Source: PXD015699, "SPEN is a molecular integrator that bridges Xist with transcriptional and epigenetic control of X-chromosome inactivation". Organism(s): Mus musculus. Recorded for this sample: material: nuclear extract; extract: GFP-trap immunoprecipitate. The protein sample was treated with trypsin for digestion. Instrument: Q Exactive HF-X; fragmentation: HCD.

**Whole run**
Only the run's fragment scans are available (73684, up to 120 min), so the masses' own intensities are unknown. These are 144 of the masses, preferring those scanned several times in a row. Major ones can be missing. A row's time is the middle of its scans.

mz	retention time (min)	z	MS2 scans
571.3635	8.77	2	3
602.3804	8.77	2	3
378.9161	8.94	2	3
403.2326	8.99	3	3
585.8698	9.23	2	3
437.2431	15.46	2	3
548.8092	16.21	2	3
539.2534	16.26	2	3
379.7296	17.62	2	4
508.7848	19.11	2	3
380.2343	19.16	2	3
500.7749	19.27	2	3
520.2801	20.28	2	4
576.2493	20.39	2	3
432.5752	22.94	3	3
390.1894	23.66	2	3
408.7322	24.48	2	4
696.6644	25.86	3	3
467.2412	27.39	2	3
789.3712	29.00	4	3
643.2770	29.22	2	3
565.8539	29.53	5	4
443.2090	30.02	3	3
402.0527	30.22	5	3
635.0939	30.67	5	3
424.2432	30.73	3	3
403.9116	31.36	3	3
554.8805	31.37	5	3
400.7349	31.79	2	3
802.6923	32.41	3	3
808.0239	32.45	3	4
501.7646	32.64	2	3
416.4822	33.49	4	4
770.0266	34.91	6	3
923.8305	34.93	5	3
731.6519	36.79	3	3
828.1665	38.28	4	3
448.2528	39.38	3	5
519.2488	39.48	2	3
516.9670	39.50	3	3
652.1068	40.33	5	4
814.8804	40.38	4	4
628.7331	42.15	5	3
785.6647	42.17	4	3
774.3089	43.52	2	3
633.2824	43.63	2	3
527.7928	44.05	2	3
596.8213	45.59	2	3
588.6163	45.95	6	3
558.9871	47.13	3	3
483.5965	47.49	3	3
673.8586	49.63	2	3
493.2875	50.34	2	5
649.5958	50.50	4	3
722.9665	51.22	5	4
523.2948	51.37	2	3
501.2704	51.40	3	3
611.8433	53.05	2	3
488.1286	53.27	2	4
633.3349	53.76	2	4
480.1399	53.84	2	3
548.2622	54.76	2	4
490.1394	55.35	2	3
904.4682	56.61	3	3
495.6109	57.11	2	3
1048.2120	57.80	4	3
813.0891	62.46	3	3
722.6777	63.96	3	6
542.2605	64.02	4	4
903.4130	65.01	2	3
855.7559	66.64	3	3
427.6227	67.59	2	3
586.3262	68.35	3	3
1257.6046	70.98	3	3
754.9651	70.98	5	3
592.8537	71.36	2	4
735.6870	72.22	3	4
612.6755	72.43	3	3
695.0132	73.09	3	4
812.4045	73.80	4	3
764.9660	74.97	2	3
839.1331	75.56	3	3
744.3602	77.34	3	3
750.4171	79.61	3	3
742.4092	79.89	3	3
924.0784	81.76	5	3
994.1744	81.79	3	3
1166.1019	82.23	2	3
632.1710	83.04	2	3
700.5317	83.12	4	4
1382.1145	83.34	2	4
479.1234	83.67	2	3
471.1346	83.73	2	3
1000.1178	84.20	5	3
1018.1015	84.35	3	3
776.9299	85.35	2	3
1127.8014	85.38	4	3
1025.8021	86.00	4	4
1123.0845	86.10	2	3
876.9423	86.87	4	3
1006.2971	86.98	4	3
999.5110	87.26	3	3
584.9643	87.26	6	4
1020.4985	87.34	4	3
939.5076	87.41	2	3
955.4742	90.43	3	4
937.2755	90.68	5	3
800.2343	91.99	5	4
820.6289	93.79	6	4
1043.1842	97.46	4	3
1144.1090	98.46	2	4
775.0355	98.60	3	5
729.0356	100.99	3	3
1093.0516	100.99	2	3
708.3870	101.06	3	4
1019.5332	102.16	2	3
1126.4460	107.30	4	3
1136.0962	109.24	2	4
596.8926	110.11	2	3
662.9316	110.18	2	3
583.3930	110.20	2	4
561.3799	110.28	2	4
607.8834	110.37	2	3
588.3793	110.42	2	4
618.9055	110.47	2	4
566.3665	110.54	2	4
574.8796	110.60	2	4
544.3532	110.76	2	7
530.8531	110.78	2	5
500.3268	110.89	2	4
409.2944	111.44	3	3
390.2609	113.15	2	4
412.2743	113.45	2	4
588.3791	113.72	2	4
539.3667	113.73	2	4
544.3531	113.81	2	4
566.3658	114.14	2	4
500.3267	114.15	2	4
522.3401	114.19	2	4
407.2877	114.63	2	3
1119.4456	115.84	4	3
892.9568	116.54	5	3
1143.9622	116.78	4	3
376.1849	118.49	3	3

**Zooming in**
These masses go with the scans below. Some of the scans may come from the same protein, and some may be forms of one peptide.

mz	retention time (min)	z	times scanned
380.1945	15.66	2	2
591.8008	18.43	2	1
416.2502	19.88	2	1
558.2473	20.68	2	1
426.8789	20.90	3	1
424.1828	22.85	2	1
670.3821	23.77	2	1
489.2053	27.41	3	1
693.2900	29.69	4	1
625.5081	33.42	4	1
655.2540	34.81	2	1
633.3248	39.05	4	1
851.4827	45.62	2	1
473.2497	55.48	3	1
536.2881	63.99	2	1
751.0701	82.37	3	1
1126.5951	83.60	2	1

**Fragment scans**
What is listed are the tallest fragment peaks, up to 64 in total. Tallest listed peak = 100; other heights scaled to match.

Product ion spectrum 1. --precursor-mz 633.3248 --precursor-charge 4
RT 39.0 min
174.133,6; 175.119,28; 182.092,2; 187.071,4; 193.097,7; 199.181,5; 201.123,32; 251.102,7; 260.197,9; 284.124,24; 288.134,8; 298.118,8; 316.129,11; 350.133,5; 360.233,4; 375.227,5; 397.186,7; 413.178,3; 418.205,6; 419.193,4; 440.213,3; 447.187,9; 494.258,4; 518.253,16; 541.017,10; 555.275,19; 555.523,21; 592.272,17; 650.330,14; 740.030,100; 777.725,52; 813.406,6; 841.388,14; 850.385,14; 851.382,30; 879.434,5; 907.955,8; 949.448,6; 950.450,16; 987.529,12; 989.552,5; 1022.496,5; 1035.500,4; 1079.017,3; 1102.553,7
Identified fragments: no ion series assigned
Call: not identified

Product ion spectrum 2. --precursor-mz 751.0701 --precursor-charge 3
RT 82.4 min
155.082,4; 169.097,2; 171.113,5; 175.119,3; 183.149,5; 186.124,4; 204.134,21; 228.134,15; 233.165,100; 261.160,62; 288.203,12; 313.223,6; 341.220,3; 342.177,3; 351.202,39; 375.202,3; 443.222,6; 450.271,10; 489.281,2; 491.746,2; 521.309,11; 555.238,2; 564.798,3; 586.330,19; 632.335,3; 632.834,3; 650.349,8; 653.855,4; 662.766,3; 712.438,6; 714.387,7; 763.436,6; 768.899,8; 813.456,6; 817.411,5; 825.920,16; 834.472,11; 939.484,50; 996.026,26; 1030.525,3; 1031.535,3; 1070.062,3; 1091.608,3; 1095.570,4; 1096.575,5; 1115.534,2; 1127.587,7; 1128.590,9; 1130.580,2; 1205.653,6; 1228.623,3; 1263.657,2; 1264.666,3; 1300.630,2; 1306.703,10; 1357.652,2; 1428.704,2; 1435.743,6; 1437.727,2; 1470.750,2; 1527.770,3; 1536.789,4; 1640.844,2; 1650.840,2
Identified fragments: 204.134: y2 +GK, 351.202: y3 +F, 450.271: y4 +V, 521.309: y5 +A, 650.349: y6 +E, 763.436: y7 +L, 834.472: y8 +A, 1091.608: y10 +EK, 1205.653: y11 +N, 1306.703: y12 +T, 653.855: y12^2, 1435.743: y13 +E, 1536.789: y14 +T, 768.899: y14^2, 1650.840: y15 +N, 825.920: y15^2, 939.484: y18^2 +GGL, 996.026: y19^2 +I, 261.160: b2 +LF, 186.124: y2-H2O, 632.335: y6-H2O, 817.411: y15-NH3^2, 1470.750: b14-H2O, 233.165: a2, 171.113: internal IG, 228.134: internal LN, 313.223: internal KAL, 341.220: internal IGGL, 342.177: internal GGLN, 375.202: internal FIGG, 443.222: internal NEKA
Call: LFIGGLNTETNEKALEAVFGK (prob. 99%)
From: RNA binding motif protein, X-linked-like-1 (Rbmxl1, Q91VM5) (or a close relative)
Another precursor seems to contribute: HHPQQLSGPLPAPLYSFPGASCPVLDLR/4 at m/z 750.14, with 175.119: y1, 288.203: y2, 712.438: y6, 1095.570: b10, 1127.587: y11, 1263.657: b12

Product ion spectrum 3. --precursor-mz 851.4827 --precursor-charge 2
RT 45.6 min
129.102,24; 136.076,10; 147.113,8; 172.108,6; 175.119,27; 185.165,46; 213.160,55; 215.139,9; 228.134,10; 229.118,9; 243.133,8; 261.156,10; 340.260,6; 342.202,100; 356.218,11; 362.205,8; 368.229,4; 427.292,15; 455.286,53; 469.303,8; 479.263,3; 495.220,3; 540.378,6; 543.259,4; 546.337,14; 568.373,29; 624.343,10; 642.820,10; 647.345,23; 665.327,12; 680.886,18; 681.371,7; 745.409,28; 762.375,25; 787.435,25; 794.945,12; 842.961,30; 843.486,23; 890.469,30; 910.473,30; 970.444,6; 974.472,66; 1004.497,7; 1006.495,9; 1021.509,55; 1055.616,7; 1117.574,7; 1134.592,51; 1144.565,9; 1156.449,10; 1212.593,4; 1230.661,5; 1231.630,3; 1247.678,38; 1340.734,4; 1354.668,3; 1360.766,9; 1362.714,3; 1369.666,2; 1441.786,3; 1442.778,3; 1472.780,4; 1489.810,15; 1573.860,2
Identified fragments: 147.113: y1 +K, 261.156: y2 +N, 362.205: y3 +T, 647.345: y5 +RE, 762.375: y6 +D, 890.469: y7 +K, 1021.509: y8 +M, 1134.592: y9 +L, 1247.678: y10 +L, 624.343: y10^2, 1360.766: y11 +I, 680.886: y11^2, 1489.810: y12 +E, 745.409: y12^2, 794.945: y13^2 +V, 213.160: b2 +IV, 342.202: b3 +E, 455.286: b4 +I, 568.373: b5 +L, 1055.616: b9, 129.102: y1-H2O, 1117.574: y9-NH3, 1230.661: y10-NH3, 1472.780: y12-NH3, 185.165: a2, 427.292: a4, 540.378: a5, 842.961: p-NH3^2, 215.139: internal EI-CO, 229.118: internal VE, 243.133: internal EI, 340.260: internal ILL, 356.218: internal EIL, 469.303: internal EILL
Call: IVEILLMKDRETNK (prob. 99%)
From: RNA binding motif protein, X-linked-like-1 (Rbmxl1, Q91VM5)

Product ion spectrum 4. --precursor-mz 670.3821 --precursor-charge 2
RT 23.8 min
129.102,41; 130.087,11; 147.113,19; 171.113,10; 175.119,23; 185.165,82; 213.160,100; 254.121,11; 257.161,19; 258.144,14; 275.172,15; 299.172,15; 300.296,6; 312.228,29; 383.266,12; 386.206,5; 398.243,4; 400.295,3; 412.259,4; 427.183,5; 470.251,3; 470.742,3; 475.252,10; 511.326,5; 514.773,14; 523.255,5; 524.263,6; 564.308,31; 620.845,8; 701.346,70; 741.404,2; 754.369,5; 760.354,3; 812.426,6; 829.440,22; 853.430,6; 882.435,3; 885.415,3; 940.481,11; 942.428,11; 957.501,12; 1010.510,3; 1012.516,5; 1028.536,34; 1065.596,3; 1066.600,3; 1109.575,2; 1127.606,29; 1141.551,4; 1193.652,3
Identified fragments: 147.113: y1 +K, 275.172: y2 +Q, 475.252: y4 +AE, 701.346: y6 +PE, 829.440: y7 +K, 957.501: y8 +Q, 1028.536: y9 +A, 514.773: y9^2, 1127.606: y10 +V, 564.308: y10^2, 620.845: y11^2 +I, 213.160: b2 +VI, 312.228: b3 +V, 383.266: b4 +A, 511.326: b5 +Q, 1065.596: b10, 1193.652: b11 +Q, 129.102: y1-H2O, 130.087: y1-NH3, 257.161: y2-H2O, 258.144: y2-NH3, 386.206: y3-H2O, 940.481: y8-NH3, 470.251: y8-H2O^2, 470.742: y8-NH3^2, 185.165: a2, 171.113: internal VA, 299.172: internal VAQ, 412.259: internal IVAQ, 427.183: internal PEAE, 1066.600: b10 M+1
Call: VIVAQKPEAEQK (prob. 99%)
From: Pre-mRNA-splicing factor CWC22 homolog (Cwc22, Q8C5N3)

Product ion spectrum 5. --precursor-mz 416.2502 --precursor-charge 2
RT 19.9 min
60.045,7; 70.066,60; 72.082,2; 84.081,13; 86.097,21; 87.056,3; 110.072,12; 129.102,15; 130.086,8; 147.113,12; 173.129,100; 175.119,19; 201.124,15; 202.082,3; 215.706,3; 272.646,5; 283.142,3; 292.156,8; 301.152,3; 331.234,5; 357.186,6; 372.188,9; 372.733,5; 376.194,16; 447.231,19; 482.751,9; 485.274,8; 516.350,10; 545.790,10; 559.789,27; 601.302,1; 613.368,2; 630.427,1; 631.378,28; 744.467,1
Identified fragments: 147.113: y1 +K, 331.234: y3 +AI, 516.350: y5 +GK, 631.378: y6 +D, 744.467: y7 +L, 372.733: y7^2, 201.124: b2 +SL, 129.102: y1-H2O, 130.086: y1-NH3, 613.368: y6-H2O, 60.045: a1, 173.129: a2, 301.152: internal DGK, 372.188: internal DGKA, 84.081: imm(K-NH3), 86.097: imm(L/I)
Call: SLDGKAIK (prob. 99%)
From: RNA binding motif protein, X-linked-like-1 (Rbmxl1, Q91VM5) (or a close relative)

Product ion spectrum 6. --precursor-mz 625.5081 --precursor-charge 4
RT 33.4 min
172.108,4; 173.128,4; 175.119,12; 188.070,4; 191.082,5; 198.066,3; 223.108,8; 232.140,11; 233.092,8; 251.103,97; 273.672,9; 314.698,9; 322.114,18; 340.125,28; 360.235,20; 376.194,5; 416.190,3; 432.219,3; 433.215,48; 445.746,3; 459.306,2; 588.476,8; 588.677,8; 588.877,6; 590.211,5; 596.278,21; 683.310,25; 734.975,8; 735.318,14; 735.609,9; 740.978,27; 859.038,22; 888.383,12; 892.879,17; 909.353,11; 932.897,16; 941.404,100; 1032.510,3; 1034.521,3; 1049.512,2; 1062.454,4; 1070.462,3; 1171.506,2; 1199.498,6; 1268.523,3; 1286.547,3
Identified fragments: 175.119: y1 +R, 376.194: y3 +NS, 433.215: y4 +G, 596.278: y5 +Y, 683.310: y6 +S, 1062.454: y9 +SYE, 892.879: y16^2, 941.404: y17^2 +P, 740.978: y20^3 +SDH, 416.190: y4-NH3, 932.897: y17-NH3^2, 251.103: a2, 322.114: internal SDH-H2O, 340.125: internal SDH
Call: DYSDHPSGGSYRDSYESYGNSR (prob. 90%)
From: RNA binding motif protein, X-linked-like-1 (Rbmxl1, Q91VM5) (or a close relative)

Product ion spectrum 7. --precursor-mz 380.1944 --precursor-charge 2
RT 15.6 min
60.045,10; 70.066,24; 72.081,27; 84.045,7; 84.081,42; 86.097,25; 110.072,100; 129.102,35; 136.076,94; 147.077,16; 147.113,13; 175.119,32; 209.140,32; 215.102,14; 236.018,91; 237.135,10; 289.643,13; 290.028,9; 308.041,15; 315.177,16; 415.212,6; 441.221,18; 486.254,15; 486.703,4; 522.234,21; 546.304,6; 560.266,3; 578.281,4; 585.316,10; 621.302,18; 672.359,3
Identified fragments: 147.113: y1 +K, 415.212: y3 +HM, 486.254: y4 +A, 585.316: y5 +V, 672.359: y6 +S, 129.102: y1-H2O, 60.045: a1, 147.077: a2, 72.081: imm(V), 84.081: imm(K-NH3), 110.072: imm(H)
Call: SSVAHMK (prob. 99%)
From: Pre-mRNA-splicing factor CWC22 homolog (Cwc22, Q8C5N3)

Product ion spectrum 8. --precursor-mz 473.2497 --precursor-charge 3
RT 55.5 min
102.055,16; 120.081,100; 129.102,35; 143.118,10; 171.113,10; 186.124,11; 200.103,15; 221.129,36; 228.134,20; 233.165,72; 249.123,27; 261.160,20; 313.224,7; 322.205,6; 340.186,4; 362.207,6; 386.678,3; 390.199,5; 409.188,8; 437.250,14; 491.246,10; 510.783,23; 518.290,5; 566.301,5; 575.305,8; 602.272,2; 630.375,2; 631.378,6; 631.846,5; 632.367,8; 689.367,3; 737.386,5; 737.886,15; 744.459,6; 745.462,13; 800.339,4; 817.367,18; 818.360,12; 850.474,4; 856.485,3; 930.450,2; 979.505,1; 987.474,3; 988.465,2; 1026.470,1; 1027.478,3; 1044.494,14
Compared with scan 2, this peptide measures about 833.46 Da lighter. The peaks in common include scan 2's b2. Shifted by that mass, divided by the ion's charge: that scan's y15 to 817.367 (y7 here), y15^2 to 409.188 (y7^2 here).
Identified fragments: 390.199: y3 +NEK, 491.246: y4 +T, 817.367: y7 +NTE[-18.0106], 409.188: y7^2, 930.450: y8 +L, 987.474: y9 +G, 1044.494: y10 +G, 261.160: b2 +LF, 129.102: y1-H2O, 800.339: y7-NH3, 1027.478: y10-NH3, 233.165: a2, 143.118: internal IG-CO, 171.113: internal IG, 228.134: internal LN, 102.055: imm(E), 120.081: imm(F)
Call: LFIGGLNTE[-18.0106]TNEK (prob. 60%) or LFIGGLNT[-18.0106]ETNEK (prob. 30%)
From: RNA binding motif protein, X-linked-like-1 (Rbmxl1, Q91VM5) (or a close relative)

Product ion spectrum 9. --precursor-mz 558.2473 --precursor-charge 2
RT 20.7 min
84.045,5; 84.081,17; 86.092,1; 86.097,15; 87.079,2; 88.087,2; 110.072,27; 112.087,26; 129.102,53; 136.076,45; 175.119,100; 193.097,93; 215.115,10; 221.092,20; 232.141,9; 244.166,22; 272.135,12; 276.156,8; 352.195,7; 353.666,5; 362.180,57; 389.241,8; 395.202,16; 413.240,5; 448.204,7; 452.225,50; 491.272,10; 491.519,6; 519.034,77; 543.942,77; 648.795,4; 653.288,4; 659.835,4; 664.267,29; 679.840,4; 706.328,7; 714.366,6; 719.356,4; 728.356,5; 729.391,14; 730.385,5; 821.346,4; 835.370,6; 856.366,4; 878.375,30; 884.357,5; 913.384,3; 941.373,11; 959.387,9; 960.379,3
Identified fragments: 175.119: y1 +R, 232.141: y2 +G, 395.202: y3 +Y, 452.225: y4 +G, 362.180: y6^2 +RD, 448.204: y8^2 +GD, 221.092: b2 +GY, 664.267: b6, 884.357: b8 +GY, 941.373: b9 +G, 215.115: y2-NH3, 706.328: y6-NH3, 353.666: y6-NH3^2, 821.346: y7-NH3, 878.375: y8-NH3, 193.097: a2, 913.384: a9, 272.135: internal DR, 112.087: imm(R-NH3), 136.076: imm(Y)
Call: GYGDRDGYGR (prob. 99%)
From: RNA binding motif protein, X-linked-like-1 (Rbmxl1, Q91VM5)

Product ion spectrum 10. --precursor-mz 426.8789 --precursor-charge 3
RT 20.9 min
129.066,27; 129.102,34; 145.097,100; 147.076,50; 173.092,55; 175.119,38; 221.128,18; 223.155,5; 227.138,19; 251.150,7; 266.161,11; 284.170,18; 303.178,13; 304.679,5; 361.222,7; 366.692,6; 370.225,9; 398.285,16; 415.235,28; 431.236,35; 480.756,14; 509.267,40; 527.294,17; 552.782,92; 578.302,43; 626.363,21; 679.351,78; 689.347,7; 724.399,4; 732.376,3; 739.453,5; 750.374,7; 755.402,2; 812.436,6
Identified fragments: 175.119: y1 +R, 361.222: y3 +VS, 415.235: y8^2, 480.756: y9^2 +M, 509.267: y10^2 +G, 552.782: y11^2 +S, 221.128: y4-NH3^2, 812.436: y8-NH3, 147.076: a2
Call: SSSGMGGRTPVSR (prob. 99%)
From: RNA binding motif protein, X-linked-like-1 (Rbmxl1, Q91VM5)

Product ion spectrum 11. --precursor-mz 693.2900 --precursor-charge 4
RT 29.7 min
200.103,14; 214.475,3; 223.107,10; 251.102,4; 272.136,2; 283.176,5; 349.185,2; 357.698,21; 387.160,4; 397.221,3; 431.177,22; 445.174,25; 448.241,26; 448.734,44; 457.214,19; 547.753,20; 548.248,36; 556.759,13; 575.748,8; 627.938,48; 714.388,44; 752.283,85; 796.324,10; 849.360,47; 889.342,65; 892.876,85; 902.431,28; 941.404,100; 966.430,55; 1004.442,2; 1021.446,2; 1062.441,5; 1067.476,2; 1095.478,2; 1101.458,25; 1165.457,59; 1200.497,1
Compared with scan 6, this peptide measures about 271.13 Da heavier. Shared peaks include that scan's y9, y16^2 and y17^2.
Identified fragments: 1062.441: y9, 849.360: y15^2, 892.876: y16^2 +S, 941.404: y17^2 +P, 627.938: y17^3, 272.136: b2 +DR, 387.160: b3 +D, 752.283: b6 +YSD, 889.342: b7 +H, 445.174: b7^2, 223.107: internal YS-CO, 251.102: internal YS
Call: DRDYSDHPSGGSYRDSYESYGNSR (prob. 90%)
From: RNA binding motif protein, X-linked-like-1 (Rbmxl1, Q91VM5) (or a close relative)

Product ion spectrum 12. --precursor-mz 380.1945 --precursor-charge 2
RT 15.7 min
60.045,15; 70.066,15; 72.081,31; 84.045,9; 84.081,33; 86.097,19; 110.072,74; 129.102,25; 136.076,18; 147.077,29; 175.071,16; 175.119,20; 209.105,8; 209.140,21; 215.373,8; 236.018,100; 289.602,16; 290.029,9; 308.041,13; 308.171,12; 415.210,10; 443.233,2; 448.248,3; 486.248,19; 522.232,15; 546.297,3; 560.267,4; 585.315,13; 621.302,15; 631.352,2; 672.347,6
Same precursor as scan 7 and at about the same time. Recurring here: scan 7's y3, y4, y5 and y6.
Identified fragments: 415.210: y3 +HMK, 486.248: y4 +A, 585.315: y5 +V, 672.347: y6 +S, 175.071: b2 +SS, 129.102: y1-H2O, 60.045: a1, 147.077: a2, 308.171: internal VAH, 72.081: imm(V), 84.081: imm(K-NH3), 110.072: imm(H)
Call: SSVAHMK (prob. 99%)
From: Pre-mRNA-splicing factor CWC22 homolog (Cwc22, Q8C5N3)

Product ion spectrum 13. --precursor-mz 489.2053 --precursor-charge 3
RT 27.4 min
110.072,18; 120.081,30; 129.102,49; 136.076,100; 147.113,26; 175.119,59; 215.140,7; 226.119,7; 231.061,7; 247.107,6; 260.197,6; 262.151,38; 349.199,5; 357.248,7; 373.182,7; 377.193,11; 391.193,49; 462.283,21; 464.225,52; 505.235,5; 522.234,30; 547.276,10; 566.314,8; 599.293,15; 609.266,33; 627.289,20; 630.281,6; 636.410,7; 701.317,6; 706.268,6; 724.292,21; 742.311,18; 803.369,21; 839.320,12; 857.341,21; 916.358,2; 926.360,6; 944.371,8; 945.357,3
Identified fragments: 175.119: y1 +R, 262.151: y2 +S, 391.193: y3 +E, 522.234: y4 +M, 609.266: y5 +S, 724.292: y6 +D, 839.320: y7 +D, 377.193: b3 +RGY, 464.225: b4 +S, 627.289: b5 +Y, 742.311: b6 +D, 857.341: b7 +D, 944.371: b8 +S, 373.182: y3-H2O, 926.360: b8-H2O, 349.199: a3, 599.293: a5, 231.061: internal DD, 136.076: imm(Y)
Call: RGYSYDDSMESR (prob. 99%)
From: Pre-mRNA-splicing factor CWC22 homolog (Cwc22, Q8C5N3)

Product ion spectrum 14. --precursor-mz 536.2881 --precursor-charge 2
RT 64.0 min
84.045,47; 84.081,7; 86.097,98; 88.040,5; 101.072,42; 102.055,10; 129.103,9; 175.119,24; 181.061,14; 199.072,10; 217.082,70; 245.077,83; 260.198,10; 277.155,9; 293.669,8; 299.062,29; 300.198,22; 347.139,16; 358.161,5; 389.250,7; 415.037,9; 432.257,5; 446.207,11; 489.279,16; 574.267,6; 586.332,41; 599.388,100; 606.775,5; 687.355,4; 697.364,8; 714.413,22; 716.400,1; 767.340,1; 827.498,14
Identified fragments: 175.119: y1 +R, 389.250: y3 +LT, 599.388: y5 +PL, 300.198: y5^2, 714.413: y6 +D, 827.498: y7 +L, 245.077: b2 +DE, 358.161: b3 +L, 88.040: a1, 217.082: a2, 84.045: imm(E-H2O), 86.097: imm(L/I), 102.055: imm(E)
Call: DELDPLLTR (prob. 99%)
From: Pre-mRNA-splicing factor CWC22 homolog (Cwc22, Q8C5N3)

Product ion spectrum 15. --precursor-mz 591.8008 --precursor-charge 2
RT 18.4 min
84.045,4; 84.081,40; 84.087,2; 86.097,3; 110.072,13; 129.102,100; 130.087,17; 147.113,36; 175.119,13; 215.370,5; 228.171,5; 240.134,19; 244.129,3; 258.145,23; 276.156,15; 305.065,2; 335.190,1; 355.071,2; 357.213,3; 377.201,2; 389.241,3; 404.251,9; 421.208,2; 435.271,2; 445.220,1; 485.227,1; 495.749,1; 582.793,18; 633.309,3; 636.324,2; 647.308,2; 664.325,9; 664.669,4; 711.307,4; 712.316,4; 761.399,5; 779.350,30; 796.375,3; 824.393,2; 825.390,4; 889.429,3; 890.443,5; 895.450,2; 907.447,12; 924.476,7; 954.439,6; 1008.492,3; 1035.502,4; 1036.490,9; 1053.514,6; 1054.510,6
Identified fragments: 147.113: y1 +K, 276.156: y2 +E, 404.251: y3 +K, 895.450: y8, 664.325: b6, 779.350: b7 +D, 907.447: b8 +K, 1036.490: b9 +E, 129.102: y1-H2O, 130.087: y1-NH3, 258.145: y2-H2O, 889.429: b8-H2O, 445.220: b8-H2O^2, 1008.492: a9, 582.793: p-H2O^2, 84.045: imm(E-H2O), 84.081: imm(K-NH3)
Call: MRGTFADKEK (prob. 99%)
From: U2 small nuclear ribonucleoprotein B'' (Snrpb2, Q9CQI7)

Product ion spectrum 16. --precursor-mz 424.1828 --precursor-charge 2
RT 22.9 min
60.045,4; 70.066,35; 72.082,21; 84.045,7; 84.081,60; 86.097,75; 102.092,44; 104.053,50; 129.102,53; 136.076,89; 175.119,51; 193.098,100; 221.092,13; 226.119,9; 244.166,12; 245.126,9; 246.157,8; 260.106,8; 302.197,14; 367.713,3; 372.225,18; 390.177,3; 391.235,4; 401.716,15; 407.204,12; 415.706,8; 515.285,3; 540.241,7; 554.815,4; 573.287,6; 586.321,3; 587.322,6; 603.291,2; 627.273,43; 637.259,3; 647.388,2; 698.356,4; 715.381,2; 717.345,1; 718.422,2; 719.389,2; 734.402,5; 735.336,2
Identified fragments: 175.119: y1 +R, 540.241: y4 +DYS, 627.273: y5 +S, 221.092: b2 +GY, 245.126: y2-NH3, 407.204: y3-H2O, 193.098: a2, 60.045: imm(S), 136.076: imm(Y)
Call: GYSDYSR (prob. 85%)
From: Pre-mRNA-splicing factor CWC22 homolog (Cwc22, Q8C5N3)

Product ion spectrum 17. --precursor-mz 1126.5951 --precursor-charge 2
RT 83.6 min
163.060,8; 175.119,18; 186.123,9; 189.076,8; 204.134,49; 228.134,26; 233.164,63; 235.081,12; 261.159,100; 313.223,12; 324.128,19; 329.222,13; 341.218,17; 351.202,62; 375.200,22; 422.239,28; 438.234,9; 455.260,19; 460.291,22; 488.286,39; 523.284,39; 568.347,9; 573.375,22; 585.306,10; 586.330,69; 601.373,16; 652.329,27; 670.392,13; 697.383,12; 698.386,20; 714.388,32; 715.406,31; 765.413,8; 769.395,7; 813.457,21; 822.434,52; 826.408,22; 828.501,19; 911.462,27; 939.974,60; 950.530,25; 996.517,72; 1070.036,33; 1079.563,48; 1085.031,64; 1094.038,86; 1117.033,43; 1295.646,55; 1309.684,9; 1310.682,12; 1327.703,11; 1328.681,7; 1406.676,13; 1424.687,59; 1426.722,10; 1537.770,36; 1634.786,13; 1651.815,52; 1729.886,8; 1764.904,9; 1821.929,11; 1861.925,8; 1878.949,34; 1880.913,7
Relative to scan 2, the neutral mass is about 0.99 Da heavier. Recurring here: scan 2's b2, y2 and y3. Moved by the same mass, divided by the ion's charge: that scan's y14 to 1537.770, y14^2 to 769.395, y15 to 1651.815, y15^2 to 826.408, y18^2 to 939.974.
Identified fragments: 204.134: y2 +GK, 351.202: y3 +F, 1537.770: y14, 769.395: y14^2, 1651.815: y15 +N, 826.408: y15^2, 1764.904: y16 +L, 1821.929: y17 +G, 911.462: y17^2, 1878.949: y18 +G, 939.974: y18^2, 996.517: y19^2 +I, 261.159: b2 +LF, 488.286: b5 +IGG, 601.373: b6 +L, 715.406: b7 +N, 186.123: y2-H2O, 1634.786: y15-NH3, 1861.925: y18-NH3, 698.386: b7-NH3, 233.164: a2, 460.291: a5, 573.375: a6, 228.134: internal LN, 313.223: internal KAL, 341.218: internal IGGL, 375.200: internal FIGG
Call: LFIGGLNTETN[+0.9840]EKALEAVFGK (prob. 70%)
From: RNA binding motif protein, X-linked-like-1 (Rbmxl1, Q91VM5) (or a close relative), if the peptide is right

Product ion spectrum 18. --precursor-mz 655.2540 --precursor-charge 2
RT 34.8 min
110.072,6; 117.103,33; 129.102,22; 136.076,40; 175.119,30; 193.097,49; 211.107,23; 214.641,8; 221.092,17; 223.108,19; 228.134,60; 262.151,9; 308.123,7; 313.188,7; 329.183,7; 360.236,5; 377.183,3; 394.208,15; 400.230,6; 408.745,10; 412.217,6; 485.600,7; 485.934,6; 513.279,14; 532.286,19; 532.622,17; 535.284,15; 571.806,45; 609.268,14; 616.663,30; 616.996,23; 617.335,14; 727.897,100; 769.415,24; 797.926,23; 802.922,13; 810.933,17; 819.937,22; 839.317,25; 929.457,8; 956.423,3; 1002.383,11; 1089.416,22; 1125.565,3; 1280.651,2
Compared with scan 13, this peptide measures about 156.10 Da lighter. Recurring here: that scan's y1, y2, y5 and y7. Shifted by that mass: scan 13's b3 to 221.092 (b2 here), b4 to 308.123 (b3 here).
Identified fragments: 175.119: y1 +R, 262.151: y2 +S, 609.268: y5 +SME, 839.317: y7 +DD, 1002.383: y8 +Y, 1089.416: y9 +S, 221.092: b2 +GY, 308.123: b3 +S, 193.097: a2, 136.076: imm(Y)
Call: GYSYDDSMESR (prob. 99%)
From: Pre-mRNA-splicing factor CWC22 homolog (Cwc22, Q8C5N3)

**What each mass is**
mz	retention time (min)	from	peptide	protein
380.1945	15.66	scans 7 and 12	SSVAHMK	Cwc22
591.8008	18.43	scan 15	MRGTFADKEK	Snrpb2
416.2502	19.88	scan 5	SLDGKAIK	Rbmxl1 (or a close relative)
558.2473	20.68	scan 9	GYGDRDGYGR	Rbmxl1
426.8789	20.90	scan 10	SSSGMGGRTPVSR	Rbmxl1
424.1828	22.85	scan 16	GYSDYSR	Cwc22
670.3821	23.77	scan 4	VIVAQKPEAEQK	Cwc22
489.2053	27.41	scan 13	RGYSYDDSMESR	Cwc22
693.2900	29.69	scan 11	DRDYSDHPSGGSYRDSYESYGNSR	Rbmxl1 (or a close relative)
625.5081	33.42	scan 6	DYSDHPSGGSYRDSYESYGNSR	Rbmxl1 (or a close relative)
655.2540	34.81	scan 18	GYSYDDSMESR	Cwc22
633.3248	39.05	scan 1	no label	-
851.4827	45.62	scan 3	IVEILLMKDRETNK	Rbmxl1
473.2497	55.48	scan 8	LFIGGLNTE[-18.0106]TNEK (site uncertain)	Rbmxl1 (or a close relative)
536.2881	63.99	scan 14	DELDPLLTR	Cwc22
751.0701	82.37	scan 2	LFIGGLNTETNEKALEAVFGK	Rbmxl1 (or a close relative)
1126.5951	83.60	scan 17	LFIGGLNTETN[+0.9840]EKALEAVFGK (uncertain)	Rbmxl1 (or a close relative), if the peptide is right

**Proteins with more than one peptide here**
- Scans 2, 3, 5, 6, 8, 9, 10 and 11: 8 peptides of RNA binding motif protein, X-linked-like-1 (Rbmxl1, Q91VM5). These scans cover residues 10-30, 34-47, 73-80, 170-182 and 256-289 of its 388 residues. 5 of the peptides could also come from a close relative. Scan 17 may belong here too.
- Scans 4, 7, 12, 13, 14, 16 and 18: 6 peptides of Pre-mRNA-splicing factor CWC22 homolog (Cwc22, Q8C5N3). These scans cover residues 3-9, 43-49, 57-68, 118-126 and 652-663 of its 908 residues.